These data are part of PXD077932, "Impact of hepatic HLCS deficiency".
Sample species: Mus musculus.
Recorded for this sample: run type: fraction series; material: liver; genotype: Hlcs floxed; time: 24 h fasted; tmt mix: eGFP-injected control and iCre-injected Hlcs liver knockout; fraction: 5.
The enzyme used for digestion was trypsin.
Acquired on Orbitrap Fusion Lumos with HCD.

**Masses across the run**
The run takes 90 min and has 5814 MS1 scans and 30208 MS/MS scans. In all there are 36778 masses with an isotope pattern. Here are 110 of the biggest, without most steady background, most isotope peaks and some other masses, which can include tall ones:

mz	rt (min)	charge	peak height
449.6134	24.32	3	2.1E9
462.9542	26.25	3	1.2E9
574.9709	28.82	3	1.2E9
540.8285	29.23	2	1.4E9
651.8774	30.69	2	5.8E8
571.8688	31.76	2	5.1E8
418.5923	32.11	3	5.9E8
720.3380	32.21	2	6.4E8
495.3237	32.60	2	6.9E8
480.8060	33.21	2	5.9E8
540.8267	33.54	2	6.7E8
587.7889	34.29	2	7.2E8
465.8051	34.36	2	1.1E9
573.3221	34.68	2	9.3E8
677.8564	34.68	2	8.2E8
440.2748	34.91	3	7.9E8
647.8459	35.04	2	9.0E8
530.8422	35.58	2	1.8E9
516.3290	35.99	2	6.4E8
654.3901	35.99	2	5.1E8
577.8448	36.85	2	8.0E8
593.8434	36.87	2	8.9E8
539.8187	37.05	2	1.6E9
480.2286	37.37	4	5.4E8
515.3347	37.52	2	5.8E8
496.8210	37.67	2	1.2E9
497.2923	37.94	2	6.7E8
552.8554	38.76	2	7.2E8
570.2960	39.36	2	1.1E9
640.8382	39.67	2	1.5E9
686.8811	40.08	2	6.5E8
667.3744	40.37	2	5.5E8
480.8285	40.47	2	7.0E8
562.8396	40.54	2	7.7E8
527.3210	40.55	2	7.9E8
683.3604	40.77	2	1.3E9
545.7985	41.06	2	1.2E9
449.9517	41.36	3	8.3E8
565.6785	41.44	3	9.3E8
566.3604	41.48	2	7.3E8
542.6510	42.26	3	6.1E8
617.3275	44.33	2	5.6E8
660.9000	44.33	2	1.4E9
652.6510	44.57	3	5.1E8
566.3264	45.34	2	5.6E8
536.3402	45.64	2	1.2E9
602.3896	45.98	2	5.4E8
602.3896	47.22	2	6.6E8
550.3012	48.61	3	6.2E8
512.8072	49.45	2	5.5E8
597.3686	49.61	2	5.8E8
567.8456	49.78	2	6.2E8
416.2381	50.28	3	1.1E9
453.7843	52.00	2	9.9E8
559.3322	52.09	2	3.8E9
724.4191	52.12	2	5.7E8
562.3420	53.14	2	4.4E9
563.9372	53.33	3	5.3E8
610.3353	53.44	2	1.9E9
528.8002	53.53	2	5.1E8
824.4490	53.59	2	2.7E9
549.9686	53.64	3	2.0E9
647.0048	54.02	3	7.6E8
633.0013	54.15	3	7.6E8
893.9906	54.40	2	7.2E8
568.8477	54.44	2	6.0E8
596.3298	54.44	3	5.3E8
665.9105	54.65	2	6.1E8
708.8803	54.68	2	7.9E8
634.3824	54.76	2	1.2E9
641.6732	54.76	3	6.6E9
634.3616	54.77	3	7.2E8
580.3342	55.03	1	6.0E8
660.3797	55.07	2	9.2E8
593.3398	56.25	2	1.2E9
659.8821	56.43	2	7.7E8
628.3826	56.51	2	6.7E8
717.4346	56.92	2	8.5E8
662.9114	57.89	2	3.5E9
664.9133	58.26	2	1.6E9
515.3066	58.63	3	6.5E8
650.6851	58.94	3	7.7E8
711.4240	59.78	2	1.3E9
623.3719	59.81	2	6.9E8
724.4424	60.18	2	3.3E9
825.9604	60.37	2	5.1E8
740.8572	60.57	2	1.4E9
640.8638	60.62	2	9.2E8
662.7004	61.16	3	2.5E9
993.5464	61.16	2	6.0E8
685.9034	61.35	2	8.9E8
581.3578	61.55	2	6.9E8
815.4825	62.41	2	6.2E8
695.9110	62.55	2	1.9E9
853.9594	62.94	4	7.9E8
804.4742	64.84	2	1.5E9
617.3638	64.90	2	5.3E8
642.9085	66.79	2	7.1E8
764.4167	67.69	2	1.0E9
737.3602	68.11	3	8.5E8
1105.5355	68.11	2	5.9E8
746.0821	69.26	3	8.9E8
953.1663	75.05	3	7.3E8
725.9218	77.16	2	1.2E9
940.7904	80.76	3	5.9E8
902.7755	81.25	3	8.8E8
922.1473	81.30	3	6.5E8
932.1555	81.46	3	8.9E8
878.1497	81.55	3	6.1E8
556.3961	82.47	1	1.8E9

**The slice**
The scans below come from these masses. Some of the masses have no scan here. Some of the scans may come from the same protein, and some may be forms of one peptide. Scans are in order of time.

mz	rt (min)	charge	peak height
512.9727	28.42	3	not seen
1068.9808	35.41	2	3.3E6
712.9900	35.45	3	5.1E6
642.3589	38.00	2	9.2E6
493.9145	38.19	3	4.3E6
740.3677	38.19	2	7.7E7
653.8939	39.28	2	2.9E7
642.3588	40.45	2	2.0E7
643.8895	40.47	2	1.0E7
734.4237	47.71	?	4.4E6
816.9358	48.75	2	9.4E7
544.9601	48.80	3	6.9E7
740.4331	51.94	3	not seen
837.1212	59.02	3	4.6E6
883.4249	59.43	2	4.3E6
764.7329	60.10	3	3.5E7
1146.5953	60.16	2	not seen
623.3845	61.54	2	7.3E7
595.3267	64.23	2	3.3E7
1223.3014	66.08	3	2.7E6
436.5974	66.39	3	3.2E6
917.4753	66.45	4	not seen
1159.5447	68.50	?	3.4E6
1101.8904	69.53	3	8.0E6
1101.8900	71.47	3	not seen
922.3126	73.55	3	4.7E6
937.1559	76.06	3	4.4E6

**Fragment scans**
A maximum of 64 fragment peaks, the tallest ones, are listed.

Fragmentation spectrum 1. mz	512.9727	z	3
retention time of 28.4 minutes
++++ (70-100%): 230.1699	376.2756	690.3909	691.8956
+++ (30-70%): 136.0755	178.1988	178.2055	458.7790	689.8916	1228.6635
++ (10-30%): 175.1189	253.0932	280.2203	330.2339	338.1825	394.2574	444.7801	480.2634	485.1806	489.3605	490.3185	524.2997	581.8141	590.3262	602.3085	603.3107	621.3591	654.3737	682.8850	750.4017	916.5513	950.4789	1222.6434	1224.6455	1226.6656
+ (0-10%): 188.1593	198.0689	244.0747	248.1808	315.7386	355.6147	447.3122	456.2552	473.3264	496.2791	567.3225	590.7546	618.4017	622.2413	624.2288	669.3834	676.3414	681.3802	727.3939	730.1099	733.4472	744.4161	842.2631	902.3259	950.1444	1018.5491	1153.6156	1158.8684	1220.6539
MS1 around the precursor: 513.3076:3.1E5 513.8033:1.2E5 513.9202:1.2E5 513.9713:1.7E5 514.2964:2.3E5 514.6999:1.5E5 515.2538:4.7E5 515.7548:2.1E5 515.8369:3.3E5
Ions assigned:
* 376.28 = y1 +K[TMT6plex]
* 490.32 = y2 +N
* 621.36 = y3 +M
* 750.40 = y4 +E
* 950.48 = y6 +AE
* 394.26 = b3^2 +[TMT6plex]-K[TMT6plex]AE
* 916.55 = b4 +E
* 458.78 = b4^2
* 524.30 = b5^2 +M
* 230.17 = cleaved tag
Putative IDs: {"[TMT6plex]-K[TMT6plex]AEEMNK[TMT6plex]": 0.95}
From: Guanylate-binding protein 6 (Gbp6, A0A0G2JDV3)

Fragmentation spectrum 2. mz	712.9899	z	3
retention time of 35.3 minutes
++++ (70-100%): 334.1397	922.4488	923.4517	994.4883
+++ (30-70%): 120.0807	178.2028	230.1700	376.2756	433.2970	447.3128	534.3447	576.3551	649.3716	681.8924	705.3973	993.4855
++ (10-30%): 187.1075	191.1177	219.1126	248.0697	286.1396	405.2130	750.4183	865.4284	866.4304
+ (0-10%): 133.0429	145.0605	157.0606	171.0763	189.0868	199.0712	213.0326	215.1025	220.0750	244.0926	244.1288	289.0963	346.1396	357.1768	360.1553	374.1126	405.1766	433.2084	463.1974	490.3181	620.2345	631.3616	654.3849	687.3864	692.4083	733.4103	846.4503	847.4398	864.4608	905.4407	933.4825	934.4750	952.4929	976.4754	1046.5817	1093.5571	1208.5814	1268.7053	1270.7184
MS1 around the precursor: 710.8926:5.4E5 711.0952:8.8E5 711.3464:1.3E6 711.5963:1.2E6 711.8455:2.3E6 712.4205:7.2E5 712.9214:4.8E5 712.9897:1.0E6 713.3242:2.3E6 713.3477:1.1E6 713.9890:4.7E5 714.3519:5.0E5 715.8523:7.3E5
Ions assigned:
* 376.28 = y1 +K[TMT6plex]
* 433.30 = y2 +G
* 534.34 = y3 +T
* 649.37 = y4 +D
* 750.42 = y5 +T
* 864.46 = y6 +N
* 248.07 = b2 +SC[Carbamidomethyl]
* 620.23 = b6
* 631.36 = y4-H2O
* 846.45 = y6-H2O
* 847.44 = y6-NH3
* 933.48 = y7-H2O
* 934.48 = y7-NH3
* 374.11 = b4-H2O
* 220.08 = a2
* 244.13 = int SGV
* 286.14 = int GVE
* 433.21 = int GVEF
* 120.08 = Imm-F
* 133.04 = Imm-C(cam)
* 230.17 = cleaved tag
Putative IDs: {"SC[Carbamidomethyl]SGVEFSTSGSSNTDTGK[TMT6plex]": 0.90}
From: Non-selective voltage-gated ion channel VDAC2 (Vdac2, Q60930)

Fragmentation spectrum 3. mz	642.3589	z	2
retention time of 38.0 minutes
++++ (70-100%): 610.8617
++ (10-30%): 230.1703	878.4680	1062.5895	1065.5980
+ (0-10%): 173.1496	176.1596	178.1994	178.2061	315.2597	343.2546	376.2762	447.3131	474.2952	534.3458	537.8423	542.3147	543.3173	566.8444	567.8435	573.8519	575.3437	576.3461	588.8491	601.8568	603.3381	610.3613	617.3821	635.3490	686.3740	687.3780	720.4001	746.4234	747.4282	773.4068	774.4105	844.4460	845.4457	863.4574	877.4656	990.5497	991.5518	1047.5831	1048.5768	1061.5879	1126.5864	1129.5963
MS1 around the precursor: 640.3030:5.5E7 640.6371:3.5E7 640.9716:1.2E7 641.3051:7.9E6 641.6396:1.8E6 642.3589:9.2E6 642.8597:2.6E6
Ions assigned:
* 376.28 = y1 +K[TMT6plex]
* 447.31 = y2 +A
* 534.35 = y3 +S
* 343.25 = b1 +[TMT6plex]-I
* 474.30 = b2 +M
* 603.34 = b3 +E
* 617.38 = y4-CH4SO
* 746.42 = y5-CH4SO
* 877.47 = y6-CH4SO
* 686.37 = b4-CH4SO
* 773.41 = b5-CH4SO
* 844.45 = b6-CH4SO
* 315.26 = a1
* 575.34 = a3
* 610.36 = precursor-CH4SO^2
* 230.17 = cleaved tag
Putative IDs: {"[TMT6plex]-IMEM[Oxidation]SAK[TMT6plex]": 0.99}
From: 4-trimethylaminobutyraldehyde dehydrogenase (Aldh9a1, Q9JLJ2)

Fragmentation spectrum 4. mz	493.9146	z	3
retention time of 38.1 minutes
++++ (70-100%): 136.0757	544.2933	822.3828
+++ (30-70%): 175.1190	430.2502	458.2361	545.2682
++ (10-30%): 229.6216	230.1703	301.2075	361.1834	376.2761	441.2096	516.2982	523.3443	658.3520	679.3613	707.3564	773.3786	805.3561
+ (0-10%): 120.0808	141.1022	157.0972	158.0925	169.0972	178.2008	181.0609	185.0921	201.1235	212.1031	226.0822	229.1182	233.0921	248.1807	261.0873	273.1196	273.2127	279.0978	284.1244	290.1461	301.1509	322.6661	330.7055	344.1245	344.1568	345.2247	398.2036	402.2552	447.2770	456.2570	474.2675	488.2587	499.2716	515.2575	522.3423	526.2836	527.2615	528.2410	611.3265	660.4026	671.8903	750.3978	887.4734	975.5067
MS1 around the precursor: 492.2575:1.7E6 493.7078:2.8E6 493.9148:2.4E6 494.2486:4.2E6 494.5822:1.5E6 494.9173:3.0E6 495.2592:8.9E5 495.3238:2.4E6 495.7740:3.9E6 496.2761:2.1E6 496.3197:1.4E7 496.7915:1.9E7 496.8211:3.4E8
Ions assigned:
* 175.12 = y1 +R
* 290.15 = y2 +D
* 361.18 = y3 +A
* 458.24 = y4 +P
* 229.62 = y4^2
* 545.27 = y5 +S
* 658.35 = y6 +I
* 773.38 = y7 +D
* 301.21 = b1 +[TMT6plex]-A
* 430.25 = b2 +E
* 544.29 = b3 +N
* 707.36 = b4 +Y
* 822.38 = b5 +D
* 158.09 = y1-NH3
* 273.12 = y2-NH3
* 344.16 = y3-NH3
* 441.21 = y4-NH3
* 528.24 = y5-NH3
* 526.28 = b3-H2O
* 527.26 = b3-NH3
* 805.36 = b5-NH3
* 273.21 = a1
* 402.26 = a2
* 516.30 = a3
* 679.36 = a4
* 141.10 = int PA-CO
* 157.10 = int SP-CO
* 169.10 = int PA
* 185.09 = int SP
* 201.12 = int IS
* 229.12 = int DI
* 279.10 = int YD
* 284.12 = int PAD
* 136.08 = Imm-Y
* 230.17 = cleaved tag
Putative IDs: {"[TMT6plex]-AENYDISPADR": 0.99}
From: Ubiquitin-like modifier-activating enzyme 1 (Uba1, Q02053)

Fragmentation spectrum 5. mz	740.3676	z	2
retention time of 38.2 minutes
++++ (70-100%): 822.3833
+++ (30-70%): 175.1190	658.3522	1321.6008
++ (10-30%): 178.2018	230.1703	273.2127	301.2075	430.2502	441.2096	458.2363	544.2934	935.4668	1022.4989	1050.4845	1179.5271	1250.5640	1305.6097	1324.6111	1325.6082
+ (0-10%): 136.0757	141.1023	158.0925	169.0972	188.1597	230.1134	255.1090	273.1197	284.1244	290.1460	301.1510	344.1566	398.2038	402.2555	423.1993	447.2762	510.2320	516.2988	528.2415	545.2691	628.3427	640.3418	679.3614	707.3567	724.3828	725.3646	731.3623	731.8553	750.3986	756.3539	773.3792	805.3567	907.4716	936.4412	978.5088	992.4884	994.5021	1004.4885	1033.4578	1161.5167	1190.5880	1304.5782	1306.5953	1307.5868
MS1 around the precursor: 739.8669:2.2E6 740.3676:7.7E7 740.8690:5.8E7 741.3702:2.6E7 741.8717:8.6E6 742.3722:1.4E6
The same neutral mass as scan 4, at another charge and at about the same time. Recurring here: scan 4's b4, b5, y1, y2, y4, y5, y6 and y7.
Ions assigned:
* 175.12 = y1 +R
* 290.15 = y2 +D
* 458.24 = y4 +PA
* 545.27 = y5 +S
* 658.35 = y6 +I
* 773.38 = y7 +D
* 936.44 = y8 +Y
* 1050.48 = y9 +N
* 1179.53 = y10 +E
* 301.21 = b1 +[TMT6plex]-A
* 430.25 = b2 +E
* 544.29 = b3 +N
* 707.36 = b4 +Y
* 822.38 = b5 +D
* 935.47 = b6 +I
* 1022.50 = b7 +S
* 1190.59 = b9 +PA
* 1305.61 = b10 +D
* 158.09 = y1-NH3
* 273.12 = y2-NH3
* 344.16 = y3-NH3
* 441.21 = y4-NH3
* 528.24 = y5-NH3
* 640.34 = y6-H2O
* 756.35 = y7-NH3
* 1033.46 = y9-NH3
* 1161.52 = y10-H2O
* 805.36 = b5-NH3
* 1004.49 = b7-H2O
* 273.21 = a1
* 402.26 = a2
* 516.30 = a3
* 679.36 = a4
* 907.47 = a6
* 994.50 = a7
* 731.36 = precursor-H2O^2
* 731.86 = precursor-NH3^2
* 141.10 = int PA-CO
* 169.10 = int PA
* 284.12 = int PAD
* 136.08 = Imm-Y
* 230.17 = cleaved tag
Putative IDs: {"[TMT6plex]-AENYDISPADR": 0.99}
From: Ubiquitin-like modifier-activating enzyme 1 (Uba1, Q02053)

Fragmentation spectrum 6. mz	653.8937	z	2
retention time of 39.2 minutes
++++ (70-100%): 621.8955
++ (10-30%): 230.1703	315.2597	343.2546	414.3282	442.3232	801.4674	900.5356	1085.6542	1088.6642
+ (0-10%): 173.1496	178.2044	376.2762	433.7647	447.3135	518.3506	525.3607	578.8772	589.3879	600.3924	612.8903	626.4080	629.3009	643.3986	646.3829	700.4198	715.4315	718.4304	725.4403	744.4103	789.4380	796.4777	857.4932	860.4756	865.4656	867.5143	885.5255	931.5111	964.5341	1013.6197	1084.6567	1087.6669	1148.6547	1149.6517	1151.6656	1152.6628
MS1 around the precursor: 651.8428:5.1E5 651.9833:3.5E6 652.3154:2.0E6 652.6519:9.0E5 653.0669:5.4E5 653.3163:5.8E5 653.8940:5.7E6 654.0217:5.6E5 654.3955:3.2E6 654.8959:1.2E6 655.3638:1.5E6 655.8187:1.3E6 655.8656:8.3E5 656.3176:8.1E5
Ions assigned:
* 376.28 = y1 +K[TMT6plex]
* 447.31 = y2 +A
* 518.35 = y3 +A
* 589.39 = y4 +A
* 718.43 = y5 +E
* 865.47 = y6 +M[Oxidation]
* 964.53 = y7 +V
* 343.25 = b1 +[TMT6plex]-I
* 442.32 = b2 +V
* 789.44 = b5 +M[Oxidation]EA
* 860.48 = b6 +A
* 931.51 = b7 +A
* 700.42 = y5-H2O
* 801.47 = y6-CH4SO
* 900.54 = y7-CH4SO
* 525.36 = b3-CH4SO
* 725.44 = b5-CH4SO
* 796.48 = b6-CH4SO
* 867.51 = b7-CH4SO
* 315.26 = a1
* 414.33 = a2
* 621.90 = precursor-CH4SO^2
* 230.17 = cleaved tag
Putative IDs: {"[TMT6plex]-IVM[Oxidation]EAAAK[TMT6plex]": 0.99}
From: Aldehyde dehydrogenase family 3 member A2 (Aldh3a2, P47740)

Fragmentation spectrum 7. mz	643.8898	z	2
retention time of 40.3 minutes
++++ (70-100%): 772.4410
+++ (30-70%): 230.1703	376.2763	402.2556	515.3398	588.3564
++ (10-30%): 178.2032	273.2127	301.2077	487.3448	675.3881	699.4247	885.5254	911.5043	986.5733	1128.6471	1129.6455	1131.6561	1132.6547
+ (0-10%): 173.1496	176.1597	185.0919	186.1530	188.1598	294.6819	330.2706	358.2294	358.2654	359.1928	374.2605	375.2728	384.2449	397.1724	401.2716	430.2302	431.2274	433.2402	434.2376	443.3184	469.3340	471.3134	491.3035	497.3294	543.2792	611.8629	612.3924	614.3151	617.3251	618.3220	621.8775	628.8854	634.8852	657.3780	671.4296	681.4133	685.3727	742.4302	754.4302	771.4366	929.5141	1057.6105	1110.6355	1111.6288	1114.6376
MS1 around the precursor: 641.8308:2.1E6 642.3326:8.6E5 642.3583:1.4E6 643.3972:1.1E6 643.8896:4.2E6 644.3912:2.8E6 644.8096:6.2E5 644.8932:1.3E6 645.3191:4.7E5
Ions assigned:
* 376.28 = y1 +K[TMT6plex]
* 491.30 = y2 +D
* 588.36 = y3 +P
* 675.39 = y4 +S
* 772.44 = y5 +P
* 885.53 = y6 +L
* 986.57 = y7 +T
* 301.21 = b1 +[TMT6plex]-A
* 402.26 = b2 +T
* 515.34 = b3 +L
* 612.39 = b4 +P
* 699.42 = b5 +S
* 911.50 = b7 +PD
* 358.27 = y1-H2O
* 657.38 = y4-H2O
* 754.43 = y5-H2O
* 384.24 = b2-H2O
* 497.33 = b3-H2O
* 681.41 = b5-H2O
* 273.21 = a1
* 374.26 = a2
* 487.34 = a3
* 671.43 = a5
* 634.89 = precursor-H2O^2
* 185.09 = int PS
* 397.17 = int PSPD
* 230.17 = cleaved tag
Putative IDs: {"[TMT6plex]-ATLPSPDK[TMT6plex]": 0.99}
From: Ubiquitin-like modifier-activating enzyme 1 (Uba1, Q02053)

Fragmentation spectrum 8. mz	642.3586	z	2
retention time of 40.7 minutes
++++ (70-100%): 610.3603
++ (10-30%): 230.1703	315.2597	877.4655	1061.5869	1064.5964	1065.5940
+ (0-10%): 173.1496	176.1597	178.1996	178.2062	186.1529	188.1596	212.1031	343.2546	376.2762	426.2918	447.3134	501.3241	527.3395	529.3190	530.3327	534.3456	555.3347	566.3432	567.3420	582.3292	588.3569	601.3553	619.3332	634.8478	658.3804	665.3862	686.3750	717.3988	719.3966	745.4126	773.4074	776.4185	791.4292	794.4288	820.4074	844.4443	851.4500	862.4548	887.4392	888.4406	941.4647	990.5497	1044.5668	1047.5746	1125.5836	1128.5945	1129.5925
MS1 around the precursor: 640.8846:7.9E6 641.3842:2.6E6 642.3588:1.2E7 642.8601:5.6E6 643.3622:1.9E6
Same precursor as scan 3, but 3 min later. A modification may sit on another residue here, which would move the fragments between the two sites. The peaks in common include scan 3's b1, y1, y2 and y3.
Ions assigned:
* 376.28 = y1 +K[TMT6plex]
* 447.31 = y2 +A
* 534.35 = y3 +S
* 665.39 = y4 +M
* 794.43 = y5 +E
* 941.46 = y6 +M[Oxidation]
* 343.25 = b1 +[TMT6plex]-I
* 619.33 = b3 +M[Oxidation]E
* 776.42 = y5-H2O
* 877.47 = y6-CH4SO
* 426.29 = b2-CH4SO
* 555.33 = b3-CH4SO
* 686.38 = b4-CH4SO
* 773.41 = b5-CH4SO
* 844.44 = b6-CH4SO
* 315.26 = a1
* 610.36 = precursor-CH4SO^2
* 230.17 = cleaved tag
Putative IDs: {"[TMT6plex]-IM[Oxidation]EMSAK[TMT6plex]": 0.99}
From: 4-trimethylaminobutyraldehyde dehydrogenase (Aldh9a1, Q9JLJ2)

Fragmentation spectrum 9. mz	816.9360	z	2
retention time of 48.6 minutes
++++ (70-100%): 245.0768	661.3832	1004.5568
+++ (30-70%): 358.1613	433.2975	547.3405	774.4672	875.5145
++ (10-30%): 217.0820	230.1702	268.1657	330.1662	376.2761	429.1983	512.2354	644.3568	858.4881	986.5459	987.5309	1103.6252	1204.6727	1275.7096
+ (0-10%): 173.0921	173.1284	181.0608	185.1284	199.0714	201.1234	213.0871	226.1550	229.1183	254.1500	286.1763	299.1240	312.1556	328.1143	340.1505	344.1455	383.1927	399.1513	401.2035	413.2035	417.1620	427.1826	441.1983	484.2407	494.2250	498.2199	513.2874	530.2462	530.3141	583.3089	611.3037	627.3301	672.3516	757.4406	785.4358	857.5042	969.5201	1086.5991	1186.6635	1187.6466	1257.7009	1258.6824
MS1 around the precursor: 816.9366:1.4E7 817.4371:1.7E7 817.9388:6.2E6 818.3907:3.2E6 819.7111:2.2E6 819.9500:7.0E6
Ions assigned:
* 376.28 = y1 +K[TMT6plex]
* 433.30 = y2 +G
* 547.34 = y3 +N
* 661.38 = y4 +N
* 774.47 = y5 +I
* 875.51 = y6 +T
* 1004.56 = y7 +E
* 1103.63 = y8 +V
* 1204.67 = y9 +T
* 1275.71 = y10 +A
* 245.08 = b2 +DE
* 358.16 = b3 +I
* 429.20 = b4 +A
* 530.25 = b5 +T
* 530.31 = y3-NH3
* 644.36 = y4-NH3
* 757.44 = y5-NH3
* 857.50 = y6-H2O
* 858.49 = y6-NH3
* 986.55 = y7-H2O
* 987.53 = y7-NH3
* 1086.60 = y8-NH3
* 1186.66 = y9-H2O
* 1187.65 = y9-NH3
* 1257.70 = y10-H2O
* 1258.68 = y10-NH3
* 340.15 = b3-H2O
* 512.24 = b5-H2O
* 611.30 = b6-H2O
* 217.08 = a2
* 330.17 = a3
* 401.20 = a4
* 173.09 = int AT
* 173.13 = int TV-CO
* 185.13 = int IA
* 201.12 = int TV
* 229.12 = int VE
* 268.17 = int IAT-H2O
* 286.18 = int IAT
* 230.17 = cleaved tag
Putative IDs: {"DEIATVETINNGK[TMT6plex]": 0.99}
From: 4-trimethylaminobutyraldehyde dehydrogenase (Aldh9a1, Q9JLJ2)

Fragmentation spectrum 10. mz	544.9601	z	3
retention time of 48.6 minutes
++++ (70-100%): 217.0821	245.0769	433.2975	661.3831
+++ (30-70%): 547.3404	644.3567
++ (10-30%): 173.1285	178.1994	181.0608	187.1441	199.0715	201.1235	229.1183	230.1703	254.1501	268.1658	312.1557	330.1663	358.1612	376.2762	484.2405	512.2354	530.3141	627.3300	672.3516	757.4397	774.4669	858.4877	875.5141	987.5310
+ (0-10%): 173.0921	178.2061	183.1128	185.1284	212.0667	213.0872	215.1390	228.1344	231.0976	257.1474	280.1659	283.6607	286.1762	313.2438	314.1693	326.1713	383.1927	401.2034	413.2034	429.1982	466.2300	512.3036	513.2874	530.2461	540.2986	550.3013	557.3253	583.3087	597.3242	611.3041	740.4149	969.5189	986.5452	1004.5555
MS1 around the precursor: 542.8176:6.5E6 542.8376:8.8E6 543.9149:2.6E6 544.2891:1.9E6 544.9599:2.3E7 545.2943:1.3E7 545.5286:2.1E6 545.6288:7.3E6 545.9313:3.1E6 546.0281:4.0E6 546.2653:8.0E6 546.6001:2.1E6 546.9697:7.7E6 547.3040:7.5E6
Same neutral mass as scan 9, in a different charge state and at about the same time. Shared peaks include scan 9's b5, y1, y2, y3, y4, y5, y6 and y7.
Ions assigned:
* 376.28 = y1 +K[TMT6plex]
* 433.30 = y2 +G
* 547.34 = y3 +N
* 661.38 = y4 +N
* 774.47 = y5 +I
* 875.51 = y6 +T
* 1004.56 = y7 +E
* 245.08 = b2 +DE
* 358.16 = b3 +I
* 429.20 = b4 +A
* 530.25 = b5 +T
* 530.31 = y3-NH3
* 644.36 = y4-NH3
* 757.44 = y5-NH3
* 858.49 = y6-NH3
* 986.55 = y7-H2O
* 987.53 = y7-NH3
* 512.24 = b5-H2O
* 611.30 = b6-H2O
* 217.08 = a2
* 330.17 = a3
* 401.20 = a4
* 173.09 = int AT
* 173.13 = int TV-CO
* 183.11 = int TV-H2O
* 185.13 = int IA
* 187.14 = int TI-CO
* 201.12 = int TV
* 213.09 = int ET-H2O
* 215.14 = int TI
* 228.13 = int IN
* 229.12 = int VE
* 231.10 = int ET
* 268.17 = int IAT-H2O
* 286.18 = int IAT
* 314.17 = int EIA
* 230.17 = cleaved tag
Putative IDs: {"DEIATVETINNGK[TMT6plex]": 0.99}
From: 4-trimethylaminobutyraldehyde dehydrogenase (Aldh9a1, Q9JLJ2)

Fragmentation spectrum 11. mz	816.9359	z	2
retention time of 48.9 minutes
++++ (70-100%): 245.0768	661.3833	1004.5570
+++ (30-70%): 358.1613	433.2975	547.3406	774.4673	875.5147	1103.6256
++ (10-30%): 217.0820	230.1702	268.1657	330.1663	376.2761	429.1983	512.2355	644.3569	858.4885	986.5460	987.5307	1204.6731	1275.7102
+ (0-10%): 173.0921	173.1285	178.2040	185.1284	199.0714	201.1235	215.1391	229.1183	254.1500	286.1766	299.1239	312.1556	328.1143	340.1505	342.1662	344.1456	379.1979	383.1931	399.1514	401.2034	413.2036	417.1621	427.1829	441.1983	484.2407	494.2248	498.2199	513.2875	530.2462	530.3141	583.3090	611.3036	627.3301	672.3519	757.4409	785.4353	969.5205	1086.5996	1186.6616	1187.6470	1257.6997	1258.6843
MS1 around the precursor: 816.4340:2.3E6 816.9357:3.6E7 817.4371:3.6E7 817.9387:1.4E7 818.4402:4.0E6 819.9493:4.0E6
The same precursor as scan 9 and at about the same time. Shared peaks include scan 9's y3, y4, y5, y6, y7, y8, y9 and y10.
Ions assigned:
* 376.28 = y1 +K[TMT6plex]
* 433.30 = y2 +G
* 547.34 = y3 +N
* 661.38 = y4 +N
* 774.47 = y5 +I
* 875.51 = y6 +T
* 1004.56 = y7 +E
* 1103.63 = y8 +V
* 1204.67 = y9 +T
* 1275.71 = y10 +A
* 245.08 = b2 +DE
* 358.16 = b3 +I
* 429.20 = b4 +A
* 530.25 = b5 +T
* 530.31 = y3-NH3
* 644.36 = y4-NH3
* 757.44 = y5-NH3
* 858.49 = y6-NH3
* 986.55 = y7-H2O
* 987.53 = y7-NH3
* 1086.60 = y8-NH3
* 1186.66 = y9-H2O
* 1187.65 = y9-NH3
* 1257.70 = y10-H2O
* 1258.68 = y10-NH3
* 340.15 = b3-H2O
* 512.24 = b5-H2O
* 611.30 = b6-H2O
* 217.08 = a2
* 330.17 = a3
* 401.20 = a4
* 173.09 = int AT
* 173.13 = int TV-CO
* 185.13 = int IA
* 201.12 = int TV
* 215.14 = int TI
* 229.12 = int VE
* 268.17 = int IAT-H2O
* 286.18 = int IAT
* 230.17 = cleaved tag
Putative IDs: {"DEIATVETINNGK[TMT6plex]": 0.99}
From: 4-trimethylaminobutyraldehyde dehydrogenase (Aldh9a1, Q9JLJ2)

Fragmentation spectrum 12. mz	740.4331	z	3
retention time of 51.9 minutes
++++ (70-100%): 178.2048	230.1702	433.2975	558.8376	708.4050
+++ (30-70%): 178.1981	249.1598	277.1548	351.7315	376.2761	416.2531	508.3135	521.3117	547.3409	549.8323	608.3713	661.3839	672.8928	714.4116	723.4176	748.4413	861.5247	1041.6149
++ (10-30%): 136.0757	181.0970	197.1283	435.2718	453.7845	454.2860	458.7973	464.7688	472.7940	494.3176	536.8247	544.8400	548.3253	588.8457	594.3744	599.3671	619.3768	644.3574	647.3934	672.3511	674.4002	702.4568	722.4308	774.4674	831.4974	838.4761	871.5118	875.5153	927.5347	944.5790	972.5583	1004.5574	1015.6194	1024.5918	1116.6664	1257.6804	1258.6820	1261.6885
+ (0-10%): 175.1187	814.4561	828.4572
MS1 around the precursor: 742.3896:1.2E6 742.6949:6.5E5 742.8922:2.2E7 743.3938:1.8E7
Relative to scan 10, the neutral mass is about 586.42 Da heavier. Recurring here: scan 10's y1, y2, y3, y4, y5, y6 and y7. Shifted by that mass: that scan's b2 to 831.50 (b3 here), b3 to 944.58 (b4 here), b4 to 1015.62 (b5 here), b5 to 1116.67 (b6 here).
Ions assigned:
* 376.28 = y1 +K[TMT6plex]
* 433.30 = y2 +G
* 547.34 = y3 +N
* 661.38 = y4 +N
* 774.47 = y5 +I
* 875.52 = y6 +T
* 1004.56 = y7 +E
* 702.46 = b2 +[TMT6plex]-K[TMT6plex]D
* 351.73 = b2^2
* 831.50 = b3 +E
* 416.25 = b3^2
* 944.58 = b4 +I
* 472.79 = b4^2
* 1015.62 = b5 +A
* 508.31 = b5^2
* 1116.67 = b6 +T
* 558.84 = b6^2
* 608.37 = b7^2 +V
* 672.89 = b8^2 +E
* 723.42 = b9^2 +T
* 644.36 = y4-NH3
* 1258.68 = y10-NH3
* 549.83 = b6-H2O^2
* 599.37 = b7-H2O^2
* 714.41 = b9-H2O^2
* 230.17 = cleaved tag
Putative IDs: {"[TMT6plex]-K[TMT6plex]DEIATVETINNGK[TMT6plex]": 0.99}
From: 4-trimethylaminobutyraldehyde dehydrogenase (Aldh9a1, Q9JLJ2)

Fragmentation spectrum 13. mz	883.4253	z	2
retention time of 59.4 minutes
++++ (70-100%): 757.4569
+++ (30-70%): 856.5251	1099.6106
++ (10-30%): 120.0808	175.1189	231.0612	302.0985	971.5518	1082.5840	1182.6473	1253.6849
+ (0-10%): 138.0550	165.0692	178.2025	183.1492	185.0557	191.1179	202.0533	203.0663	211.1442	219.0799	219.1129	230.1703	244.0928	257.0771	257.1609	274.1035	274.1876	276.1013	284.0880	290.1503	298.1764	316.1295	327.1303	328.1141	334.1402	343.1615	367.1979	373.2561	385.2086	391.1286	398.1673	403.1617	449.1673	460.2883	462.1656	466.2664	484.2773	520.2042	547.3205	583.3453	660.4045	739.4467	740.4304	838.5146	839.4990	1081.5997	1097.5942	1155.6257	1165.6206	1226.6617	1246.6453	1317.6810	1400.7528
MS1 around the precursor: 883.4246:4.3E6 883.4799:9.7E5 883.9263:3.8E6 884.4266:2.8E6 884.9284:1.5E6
Ions assigned:
* 175.12 = y1 +R
* 274.19 = y2 +V
* 373.26 = y3 +V
* 460.29 = y4 +S
* 547.32 = y5 +S
* 660.40 = y6 +L
* 757.46 = y7 +P
* 856.53 = y8 +V
* 971.55 = y9 +D
* 1099.61 = y10 +Q
* 1246.65 = y11 +M[Oxidation]
* 1317.68 = y12 +A
* 231.06 = b2 +DD
* 302.10 = b3 +A
* 449.17 = b4 +F
* 520.20 = b5 +A
* 257.16 = y2-NH3
* 739.45 = y7-H2O
* 740.43 = y7-NH3
* 838.51 = y8-H2O
* 839.50 = y8-NH3
* 1081.60 = y10-H2O
* 1082.58 = y10-NH3
* 1182.65 = y11-CH4SO
* 1253.68 = y12-CH4SO
* 1400.75 = y13-CH4SO
* 284.09 = b3-H2O
* 203.07 = a2
* 274.10 = a3
* 183.15 = int PL-CO
* 191.12 = int AF-CO
* 211.14 = int PL
* 219.08 = int AM[Oxidation]
* 219.11 = int AF
* 244.09 = int QD
* 276.10 = int M[Oxidation]Q
* 290.15 = int AFA
* 298.18 = int PLS
* 334.14 = int DAF
* 343.16 = int QDV
* 385.21 = int PLSS
* 391.13 = int M[Oxidation]QD
* 462.17 = int AM[Oxidation]QD
* 484.28 = int PLSSV
* 583.35 = int PLSSVV
* 120.08 = Imm-F
Putative IDs: {"DDAFAM[Oxidation]QDVPLSSVVR": 0.99}
From: Large ribosomal subunit protein uL11m (Mrpl11, Q9CQF0)

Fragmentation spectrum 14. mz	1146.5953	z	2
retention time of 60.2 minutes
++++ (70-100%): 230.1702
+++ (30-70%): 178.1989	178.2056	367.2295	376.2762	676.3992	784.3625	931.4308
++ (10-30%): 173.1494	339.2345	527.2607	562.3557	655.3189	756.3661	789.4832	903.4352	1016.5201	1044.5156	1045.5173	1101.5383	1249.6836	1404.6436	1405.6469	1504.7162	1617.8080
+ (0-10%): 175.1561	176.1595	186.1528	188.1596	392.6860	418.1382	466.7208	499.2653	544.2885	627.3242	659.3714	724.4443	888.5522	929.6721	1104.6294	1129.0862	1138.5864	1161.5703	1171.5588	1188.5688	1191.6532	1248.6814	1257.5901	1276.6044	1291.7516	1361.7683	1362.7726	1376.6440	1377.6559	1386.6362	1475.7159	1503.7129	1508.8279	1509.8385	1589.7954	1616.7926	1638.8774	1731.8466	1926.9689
Ions assigned:
* 376.28 = y1 +K[TMT6plex]
* 562.36 = y2 +W
* 676.40 = y3 +N
* 789.48 = y4 +I
* 888.55 = y5 +V
* 1104.63 = y7 +SE
* 1191.65 = y8 +S
* 1248.68 = y9 +G
* 1361.77 = y10 +L
* 1508.83 = y11 +F
* 367.23 = b1 +[TMT6plex]-H
* 527.26 = b2 +C[Carbamidomethyl]
* 655.32 = b3 +Q
* 784.36 = b4 +E
* 931.43 = b5 +F
* 1044.52 = b6 +L
* 1101.54 = b7 +G
* 1188.57 = b8 +S
* 1404.64 = b10 +SE
* 1503.71 = b11 +V
* 1616.79 = b12 +I
* 659.37 = y3-NH3
* 1257.59 = b9-H2O
* 1386.64 = b10-H2O
* 339.23 = a1
* 499.27 = a2
* 627.32 = a3
* 756.37 = a4
* 903.44 = a5
* 1016.52 = a6
* 1376.64 = a10
* 1475.72 = a11
* 418.14 = int C[Carbamidomethyl]QE
* 230.17 = cleaved tag
* 1045.52 = b6 isotope
* 1362.77 = y10 isotope
* 1377.66 = a10 isotope
* 1405.65 = b10 isotope
* 1509.84 = y11 isotope
Putative IDs: {"[TMT6plex]-HC[Carbamidomethyl]QEFLGSSEVINWK[TMT6plex]": 0.99}
From: Glycine N-acyltransferase-like protein Keg1 (Keg1, Q9DCY0)

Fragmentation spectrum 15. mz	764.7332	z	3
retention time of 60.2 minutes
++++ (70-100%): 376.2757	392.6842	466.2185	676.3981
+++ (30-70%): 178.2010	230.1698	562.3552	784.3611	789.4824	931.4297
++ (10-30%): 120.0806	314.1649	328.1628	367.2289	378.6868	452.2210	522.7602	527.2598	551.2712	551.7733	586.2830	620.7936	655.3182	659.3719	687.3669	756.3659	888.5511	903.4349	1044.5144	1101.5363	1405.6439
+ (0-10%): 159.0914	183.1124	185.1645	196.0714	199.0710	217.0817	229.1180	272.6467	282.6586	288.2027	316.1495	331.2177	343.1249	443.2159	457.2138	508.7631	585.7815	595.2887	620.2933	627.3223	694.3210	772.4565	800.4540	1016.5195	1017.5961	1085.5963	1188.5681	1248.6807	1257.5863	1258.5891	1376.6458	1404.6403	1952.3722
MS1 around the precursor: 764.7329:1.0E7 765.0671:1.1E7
The same neutral mass as scan 14, in a different charge state and at about the same time. Recurring here: scan 14's b8, b10, y1, y2, y3, y4, y5 and y9.
Ions assigned:
* 376.28 = y1 +K[TMT6plex]
* 562.36 = y2 +W
* 676.40 = y3 +N
* 789.48 = y4 +I
* 888.55 = y5 +V
* 1017.60 = y6 +E
* 1248.68 = y9 +GSS
* 367.23 = b1 +[TMT6plex]-H
* 527.26 = b2 +C[Carbamidomethyl]
* 655.32 = b3 +Q
* 328.16 = b3^2
* 784.36 = b4 +E
* 392.68 = b4^2
* 931.43 = b5 +F
* 466.22 = b5^2
* 1044.51 = b6 +L
* 522.76 = b6^2
* 1101.54 = b7 +G
* 551.27 = b7^2
* 1188.57 = b8 +S
* 1404.64 = b10 +SE
* 659.37 = y3-NH3
* 772.46 = y4-NH3
* 457.21 = b5-H2O^2
* 585.78 = b8-H2O^2
* 1257.59 = b9-H2O
* 627.32 = a3
* 756.37 = a4
* 903.43 = a5
* 1016.52 = a6
* 1376.65 = a10
* 199.07 = int SE-H2O
* 217.08 = int SE
* 229.12 = int EV
* 316.15 = int SEV
* 120.08 = Imm-F
* 159.09 = Imm-W
* 230.17 = cleaved tag
* 551.77 = b7^2 isotope
Putative IDs: {"[TMT6plex]-HC[Carbamidomethyl]QEFLGSSEVINWK[TMT6plex]": 0.99}
From: Glycine N-acyltransferase-like protein Keg1 (Keg1, Q9DCY0)

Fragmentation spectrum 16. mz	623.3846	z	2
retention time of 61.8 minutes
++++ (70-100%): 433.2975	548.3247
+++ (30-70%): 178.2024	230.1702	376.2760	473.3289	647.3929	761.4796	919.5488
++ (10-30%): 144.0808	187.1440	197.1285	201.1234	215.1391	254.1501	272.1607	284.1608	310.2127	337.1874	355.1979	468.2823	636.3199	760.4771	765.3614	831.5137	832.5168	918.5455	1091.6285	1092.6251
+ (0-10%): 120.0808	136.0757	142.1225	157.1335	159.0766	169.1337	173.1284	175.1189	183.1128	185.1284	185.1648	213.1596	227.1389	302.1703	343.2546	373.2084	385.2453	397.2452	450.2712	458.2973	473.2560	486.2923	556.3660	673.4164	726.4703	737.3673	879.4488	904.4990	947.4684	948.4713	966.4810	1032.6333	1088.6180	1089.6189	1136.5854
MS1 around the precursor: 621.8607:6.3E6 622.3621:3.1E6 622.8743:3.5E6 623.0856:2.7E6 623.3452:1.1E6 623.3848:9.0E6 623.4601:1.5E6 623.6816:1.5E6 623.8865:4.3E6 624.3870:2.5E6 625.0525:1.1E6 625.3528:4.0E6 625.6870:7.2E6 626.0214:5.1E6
Ions assigned:
* 376.28 = y1 +K[TMT6plex]
* 433.30 = y2 +G
* 548.32 = y3 +D
* 647.39 = y4 +V
* 760.48 = y5 +L
* 831.51 = y6 +A
* 918.55 = y7 +S
* 215.14 = b2 +LT
* 486.29 = b5 +LSA
* 197.13 = b2-H2O
* 310.21 = b3-H2O
* 397.25 = b4-H2O
* 468.28 = b5-H2O
* 187.14 = a2
* 458.30 = a5
* 157.13 = int AL-CO
* 159.08 = int SA
* 173.13 = int LS-CO
* 183.11 = int LS-H2O
* 185.13 = int AL
* 185.16 = int LV-CO
* 201.12 = int LS
* 213.16 = int LV
* 254.15 = int LSA-H2O
* 272.16 = int LSA
* 284.16 = int TLS-H2O
* 302.17 = int TLS
* 373.21 = int TLSA
* 385.25 = int LSAL
* 230.17 = cleaved tag
Putative IDs: {"LTLSALVDGK[TMT6plex]": 0.99}
From: Non-selective voltage-gated ion channel VDAC2 (Vdac2, Q60930)

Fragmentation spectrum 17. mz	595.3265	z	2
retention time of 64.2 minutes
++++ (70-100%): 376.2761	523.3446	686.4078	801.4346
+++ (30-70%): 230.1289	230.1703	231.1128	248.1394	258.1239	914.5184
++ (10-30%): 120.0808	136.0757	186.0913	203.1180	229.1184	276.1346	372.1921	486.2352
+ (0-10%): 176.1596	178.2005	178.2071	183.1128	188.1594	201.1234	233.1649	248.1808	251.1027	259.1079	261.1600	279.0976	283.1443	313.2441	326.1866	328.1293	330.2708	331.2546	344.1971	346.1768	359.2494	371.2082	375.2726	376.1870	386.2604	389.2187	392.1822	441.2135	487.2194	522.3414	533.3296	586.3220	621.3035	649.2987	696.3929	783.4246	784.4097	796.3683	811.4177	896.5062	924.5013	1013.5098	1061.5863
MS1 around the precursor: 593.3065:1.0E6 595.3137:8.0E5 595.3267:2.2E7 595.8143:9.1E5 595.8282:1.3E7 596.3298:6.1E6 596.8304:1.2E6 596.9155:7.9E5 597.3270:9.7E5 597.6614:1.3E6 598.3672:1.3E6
Ions assigned:
* 376.28 = y1 +K[TMT6plex]
* 523.34 = y2 +F
* 686.41 = y3 +Y
* 801.43 = y4 +D
* 914.52 = y5 +L
* 1061.59 = y6 +F
* 276.13 = b2 +QF
* 389.22 = b3 +L
* 359.25 = y1-NH3
* 783.42 = y4-H2O
* 784.41 = y4-NH3
* 896.51 = y5-H2O
* 258.12 = b2-H2O
* 259.11 = b2-NH3
* 371.21 = b3-H2O
* 372.19 = b3-NH3
* 486.24 = b4-H2O
* 487.22 = b4-NH3
* 649.30 = b5-H2O
* 796.37 = b6-H2O
* 248.14 = a2
* 586.32 = precursor-H2O^2
* 201.12 = int LD-CO
* 229.12 = int LD
* 233.16 = int FL-CO
* 251.10 = int DY-CO
* 261.16 = int FL
* 279.10 = int DY
* 376.19 = int FLD
* 392.18 = int LDY
* 120.08 = Imm-F
* 136.08 = Imm-Y
* 230.17 = cleaved tag
Putative IDs: {"QFLDYFK[TMT6plex]": 0.99}
From: Ubiquitin-like modifier-activating enzyme 1 (Uba1, Q02053) (or a close relative)

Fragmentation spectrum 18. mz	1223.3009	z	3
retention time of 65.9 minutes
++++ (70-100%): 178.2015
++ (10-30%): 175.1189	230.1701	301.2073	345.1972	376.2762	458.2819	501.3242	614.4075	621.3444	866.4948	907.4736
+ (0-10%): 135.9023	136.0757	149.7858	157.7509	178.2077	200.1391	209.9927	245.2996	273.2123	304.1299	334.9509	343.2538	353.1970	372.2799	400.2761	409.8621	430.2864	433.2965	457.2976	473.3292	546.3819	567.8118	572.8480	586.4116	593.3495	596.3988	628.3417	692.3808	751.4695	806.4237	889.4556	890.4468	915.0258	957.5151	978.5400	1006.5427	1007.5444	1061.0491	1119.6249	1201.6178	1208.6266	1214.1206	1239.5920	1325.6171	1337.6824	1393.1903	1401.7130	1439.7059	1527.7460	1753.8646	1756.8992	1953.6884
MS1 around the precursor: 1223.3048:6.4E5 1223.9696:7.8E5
Ions assigned:
* 376.28 = y1 +K[TMT6plex]
* 433.30 = y2 +G
* 546.38 = y3 +I
* 957.52 = y14^2
* 301.21 = b1 +[TMT6plex]-A
* 400.28 = b2 +V
* 501.32 = b3 +T
* 614.41 = b4 +L
* 751.47 = b5 +H
* 866.49 = b6 +D
* 1753.86 = b14
* 596.40 = b4-H2O
* 567.81 = b9-H2O^2
* 273.21 = a1
* 372.28 = a2
* 473.33 = a3
* 586.41 = a4
* 136.08 = Imm-Y
* 230.17 = cleaved tag
Putative IDs: {"[TMT6plex]-AVTLHDQGTTQWADLSSQFYLREEDIGK[TMT6plex] at M+1": 0.90}
From: Ubiquitin-like modifier-activating enzyme 1 (Uba1, Q02053)

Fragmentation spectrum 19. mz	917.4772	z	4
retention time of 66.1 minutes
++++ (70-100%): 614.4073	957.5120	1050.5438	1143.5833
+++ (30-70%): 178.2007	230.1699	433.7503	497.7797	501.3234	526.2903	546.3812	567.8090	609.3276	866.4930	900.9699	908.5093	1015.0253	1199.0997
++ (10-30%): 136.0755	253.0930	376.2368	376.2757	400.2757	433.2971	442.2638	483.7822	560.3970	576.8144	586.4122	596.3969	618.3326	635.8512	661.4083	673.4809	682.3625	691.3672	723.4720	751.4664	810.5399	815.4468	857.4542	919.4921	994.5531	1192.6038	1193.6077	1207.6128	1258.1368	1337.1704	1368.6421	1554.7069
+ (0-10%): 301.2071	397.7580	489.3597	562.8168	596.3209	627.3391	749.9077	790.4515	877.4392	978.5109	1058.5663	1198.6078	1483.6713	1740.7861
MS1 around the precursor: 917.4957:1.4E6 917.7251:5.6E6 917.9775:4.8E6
Ions assigned:
* 376.28 = y1 +K[TMT6plex]
* 433.30 = y2 +G
* 546.38 = y3 +I
* 661.41 = y4 +D
* 790.45 = y5 +E
* 919.49 = y6 +E
* 749.91 = y10^2
* 857.45 = y12^2 +SQ
* 900.97 = y13^2 +S
* 957.51 = y14^2 +L
* 1015.03 = y15^2 +D
* 1050.54 = y16^2 +A
* 1143.58 = y17^2 +W
* 1207.61 = y18^2 +Q
* 1258.14 = y19^2 +T
* 1337.17 = y21^2 +GT
* 301.21 = b1 +[TMT6plex]-A
* 400.28 = b2 +V
* 501.32 = b3 +T
* 614.41 = b4 +L
* 751.47 = b5 +H
* 376.24 = b5^2
* 866.49 = b6 +D
* 433.75 = b6^2
* 994.55 = b7 +Q
* 497.78 = b7^2
* 526.29 = b8^2 +G
* 576.81 = b9^2 +T
* 627.34 = b10^2 +T
* 691.37 = b11^2 +Q
* 877.44 = b14^2 +WAD
* 1058.57 = y7-NH3
* 1198.61 = y18-H2O^2
* 1199.10 = y18-NH3^2
* 596.40 = b4-H2O
* 567.81 = b9-H2O^2
* 618.33 = b10-H2O^2
* 682.36 = b11-H2O^2
* 586.41 = a4
* 723.47 = a5
* 253.09 = int HD
* 136.08 = Imm-Y
* 230.17 = cleaved tag
Putative IDs: {"[TMT6plex]-AVTLHDQGTTQWADLSSQFYLREEDIGK[TMT6plex]": 0.99}
From: Ubiquitin-like modifier-activating enzyme 1 (Uba1, Q02053)
Looks chimeric with: [TMT6plex]-SQIQEYVDYNGGAGVQHIALK[TMT6plex] (3+), giving y2 489.36, y3 560.40, y4 673.48, y5 810.54, b5 815.45, b6 978.51, b8 1192.60

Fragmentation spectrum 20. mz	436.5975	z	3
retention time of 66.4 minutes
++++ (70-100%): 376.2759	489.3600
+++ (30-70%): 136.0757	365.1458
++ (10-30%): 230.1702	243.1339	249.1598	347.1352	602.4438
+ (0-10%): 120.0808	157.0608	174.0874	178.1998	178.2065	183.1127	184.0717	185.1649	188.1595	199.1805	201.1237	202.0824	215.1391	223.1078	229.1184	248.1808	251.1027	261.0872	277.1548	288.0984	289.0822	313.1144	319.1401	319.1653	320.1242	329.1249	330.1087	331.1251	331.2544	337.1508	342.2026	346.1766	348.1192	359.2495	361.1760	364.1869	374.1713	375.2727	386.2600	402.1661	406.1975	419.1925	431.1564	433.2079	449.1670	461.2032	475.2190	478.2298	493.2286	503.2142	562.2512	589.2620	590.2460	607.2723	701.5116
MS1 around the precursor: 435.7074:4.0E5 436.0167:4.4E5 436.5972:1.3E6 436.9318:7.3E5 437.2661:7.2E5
Ions assigned:
* 376.28 = y1 +K[TMT6plex]
* 489.36 = y2 +L
* 602.44 = y3 +L
* 701.51 = y4 +V
* 202.08 = b2 +NS
* 365.15 = b3 +Y
* 478.23 = b4 +L
* 607.27 = b5 +E
* 359.25 = y1-NH3
* 184.07 = b2-H2O
* 347.14 = b3-H2O
* 348.12 = b3-NH3
* 461.20 = b4-NH3
* 589.26 = b5-H2O
* 590.25 = b5-NH3
* 174.09 = a2
* 337.15 = a3
* 201.12 = int EV-CO
* 215.14 = int LE-CO
* 223.11 = int SY-CO
* 229.12 = int EV
* 243.13 = int LE
* 249.16 = int YL-CO
* 251.10 = int SY
* 277.15 = int YL
* 342.20 = int LEV
* 346.18 = int SYL-H2O
* 364.19 = int SYL
* 406.20 = int YLE
* 493.23 = int SYLE
* 136.08 = Imm-Y
* 230.17 = cleaved tag
Putative IDs: {"NSYLEVLLK[TMT6plex]": 0.99}
From: Protein disulfide-isomerase A6 (Pdia6, Q922R8)

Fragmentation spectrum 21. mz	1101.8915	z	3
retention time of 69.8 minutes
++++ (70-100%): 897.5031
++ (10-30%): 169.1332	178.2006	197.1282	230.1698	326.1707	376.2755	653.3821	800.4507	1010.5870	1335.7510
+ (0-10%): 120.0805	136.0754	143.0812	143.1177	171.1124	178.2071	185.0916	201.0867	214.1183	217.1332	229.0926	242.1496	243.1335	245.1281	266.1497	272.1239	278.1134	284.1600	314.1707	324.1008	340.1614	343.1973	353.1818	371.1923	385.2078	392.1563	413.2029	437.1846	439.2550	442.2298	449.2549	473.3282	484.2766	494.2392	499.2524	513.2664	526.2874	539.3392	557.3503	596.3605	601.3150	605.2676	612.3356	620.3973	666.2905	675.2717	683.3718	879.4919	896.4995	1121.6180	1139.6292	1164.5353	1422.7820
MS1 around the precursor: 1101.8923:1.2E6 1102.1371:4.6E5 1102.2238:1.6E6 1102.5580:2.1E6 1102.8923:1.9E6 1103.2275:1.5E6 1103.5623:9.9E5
Ions assigned:
* 376.28 = y1 +K[TMT6plex]
* 539.34 = y2 +Y
* 596.36 = y3 +G
* 653.38 = y4 +G
* 800.45 = y5 +F
* 897.50 = y6 +P
* 449.25 = y6^2
* 1010.59 = y7 +L
* 1139.63 = y8 +E
* 1335.75 = y10 +PV
* 1422.78 = y11 +S
* 171.11 = b2 +VA
* 242.15 = b3 +A
* 371.19 = b4 +E
* 484.28 = b5 +L
* 612.34 = b6 +Q
* 683.37 = b7 +A
* 1164.54 = b11
* 1121.62 = y8-H2O
* 353.18 = b4-H2O
* 143.12 = a2
* 343.20 = a4
* 143.08 = int AA
* 169.13 = int PV-CO
* 185.09 = int SP
* 197.13 = int PV
* 201.09 = int AE
* 214.12 = int NV
* 217.13 = int PF-CO
* 229.09 = int NN
* 243.13 = int EL
* 245.13 = int PF
* 266.15 = int VSP-H2O
* 272.12 = int AAE
* 278.11 = int NY
* 284.16 = int VSP
* 314.17 = int AEL
* 324.10 = int C[Carbamidomethyl]Y
* 326.17 = int PVE
* 385.21 = int AAEL
* 392.16 = int NNY
* 413.20 = int SPVE
* 437.18 = int C[Carbamidomethyl]YI
* 439.26 = int PVEL
* 442.23 = int AELQ
* 120.08 = Imm-F
* 136.08 = Imm-Y
* 230.17 = cleaved tag
Putative IDs: {"VAAELQAGTC[Carbamidomethyl]YINNYNVSPVELPFGGYK[TMT6plex]": 0.99}
From: 4-trimethylaminobutyraldehyde dehydrogenase (Aldh9a1, Q9JLJ2)

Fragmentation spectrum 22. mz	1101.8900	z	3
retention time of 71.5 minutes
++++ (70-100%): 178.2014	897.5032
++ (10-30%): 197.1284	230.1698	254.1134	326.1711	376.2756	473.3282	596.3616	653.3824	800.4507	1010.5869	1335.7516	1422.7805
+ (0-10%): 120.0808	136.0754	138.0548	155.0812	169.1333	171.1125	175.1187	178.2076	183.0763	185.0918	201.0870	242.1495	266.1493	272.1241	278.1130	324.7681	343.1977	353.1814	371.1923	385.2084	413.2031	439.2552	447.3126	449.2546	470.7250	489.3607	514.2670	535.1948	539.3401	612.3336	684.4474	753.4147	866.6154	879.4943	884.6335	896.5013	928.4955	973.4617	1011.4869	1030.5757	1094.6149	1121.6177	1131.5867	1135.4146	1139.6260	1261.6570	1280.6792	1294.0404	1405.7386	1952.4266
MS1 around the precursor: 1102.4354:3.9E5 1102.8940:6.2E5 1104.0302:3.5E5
The same precursor as scan 21, but 2 min later. Shared peaks include scan 21's y4, y5, y6, y6^2, y7, y8, y10 and y11.
Ions assigned:
* 376.28 = y1 +K[TMT6plex]
* 539.34 = y2 +Y
* 596.36 = y3 +G
* 653.38 = y4 +G
* 800.45 = y5 +F
* 897.50 = y6 +P
* 449.25 = y6^2
* 1010.59 = y7 +L
* 1139.63 = y8 +E
* 1335.75 = y10 +PV
* 1422.78 = y11 +S
* 171.11 = b2 +VA
* 242.15 = b3 +A
* 371.19 = b4 +E
* 612.33 = b6 +LQ
* 1121.62 = y8-H2O
* 353.18 = b4-H2O
* 343.20 = a4
* 169.13 = int PV-CO
* 183.08 = int AE-H2O
* 185.09 = int SP
* 197.13 = int PV
* 201.09 = int AE
* 254.11 = int AAE-H2O
* 272.12 = int AAE
* 278.11 = int NY
* 326.17 = int PVE
* 385.21 = int AAEL
* 413.20 = int SPVE
* 439.26 = int PVEL
* 120.08 = Imm-F
* 136.08 = Imm-Y
* 230.17 = cleaved tag
Putative IDs: {"VAAELQAGTC[Carbamidomethyl]YINNYNVSPVELPFGGYK[TMT6plex]": 0.99}
From: 4-trimethylaminobutyraldehyde dehydrogenase (Aldh9a1, Q9JLJ2)

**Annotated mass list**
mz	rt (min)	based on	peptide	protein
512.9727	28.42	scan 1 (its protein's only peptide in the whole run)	[TMT6plex]-K[TMT6plex]AEEMNK[TMT6plex]	Gbp6 (rests on one peptide)
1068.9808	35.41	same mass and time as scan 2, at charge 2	SC[Carbamidomethyl]SGVEFSTSGSSNTDTGK[TMT6plex]	Vdac2
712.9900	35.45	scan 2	SC[Carbamidomethyl]SGVEFSTSGSSNTDTGK[TMT6plex]	Vdac2
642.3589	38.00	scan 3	[TMT6plex]-IMEM[Oxidation]SAK[TMT6plex]	Aldh9a1
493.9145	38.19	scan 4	[TMT6plex]-AENYDISPADR	Uba1
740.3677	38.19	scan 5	[TMT6plex]-AENYDISPADR	Uba1
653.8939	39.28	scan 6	[TMT6plex]-IVM[Oxidation]EAAAK[TMT6plex]	Aldh3a2
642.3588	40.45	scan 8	[TMT6plex]-IM[Oxidation]EMSAK[TMT6plex]	Aldh9a1
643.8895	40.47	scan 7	[TMT6plex]-ATLPSPDK[TMT6plex]	Uba1
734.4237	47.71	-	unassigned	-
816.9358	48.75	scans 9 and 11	DEIATVETINNGK[TMT6plex]	Aldh9a1
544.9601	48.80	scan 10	DEIATVETINNGK[TMT6plex]	Aldh9a1
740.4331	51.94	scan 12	[TMT6plex]-K[TMT6plex]DEIATVETINNGK[TMT6plex]	Aldh9a1
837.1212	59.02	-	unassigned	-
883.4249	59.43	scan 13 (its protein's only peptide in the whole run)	DDAFAM[Oxidation]QDVPLSSVVR	Mrpl11 (rests on one peptide)
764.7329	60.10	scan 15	[TMT6plex]-HC[Carbamidomethyl]QEFLGSSEVINWK[TMT6plex]	Keg1
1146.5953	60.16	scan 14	[TMT6plex]-HC[Carbamidomethyl]QEFLGSSEVINWK[TMT6plex]	Keg1
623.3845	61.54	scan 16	LTLSALVDGK[TMT6plex]	Vdac2
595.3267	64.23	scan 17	QFLDYFK[TMT6plex]	Uba1 (or a close relative)
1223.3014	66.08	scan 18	[TMT6plex]-AVTLHDQGTTQWADLSSQFYLREEDIGK[TMT6plex] at M+1	Uba1
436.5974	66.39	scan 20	NSYLEVLLK[TMT6plex]	Pdia6
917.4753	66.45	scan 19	[TMT6plex]-AVTLHDQGTTQWADLSSQFYLREEDIGK[TMT6plex]	Uba1
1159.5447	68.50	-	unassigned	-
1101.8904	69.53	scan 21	VAAELQAGTC[Carbamidomethyl]YINNYNVSPVELPFGGYK[TMT6plex]	Aldh9a1
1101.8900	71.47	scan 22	VAAELQAGTC[Carbamidomethyl]YINNYNVSPVELPFGGYK[TMT6plex]	Aldh9a1
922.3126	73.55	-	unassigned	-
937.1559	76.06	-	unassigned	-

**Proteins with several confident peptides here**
- Scans 2 and 16: 2 peptides of Non-selective voltage-gated ion channel VDAC2 (Vdac2, Q60930). These scans cover residues 47-65 and 269-278 of its 295 residues.
- Scans 3, 8, 9, 10, 11, 12, 21 and 22: 4 peptides of 4-trimethylaminobutyraldehyde dehydrogenase (Aldh9a1, Q9JLJ2). These scans cover residues 88-101, 240-246 and 434-461 of its 494 residues.
- Scans 4, 5, 7, 17, 18 and 19: 4 peptides of Ubiquitin-like modifier-activating enzyme 1 (Uba1, Q02053). These scans cover residues 98-125, 831-838, 870-880 and 974-980 of its 1058 residues. 1 of the peptides could also come from a close relative.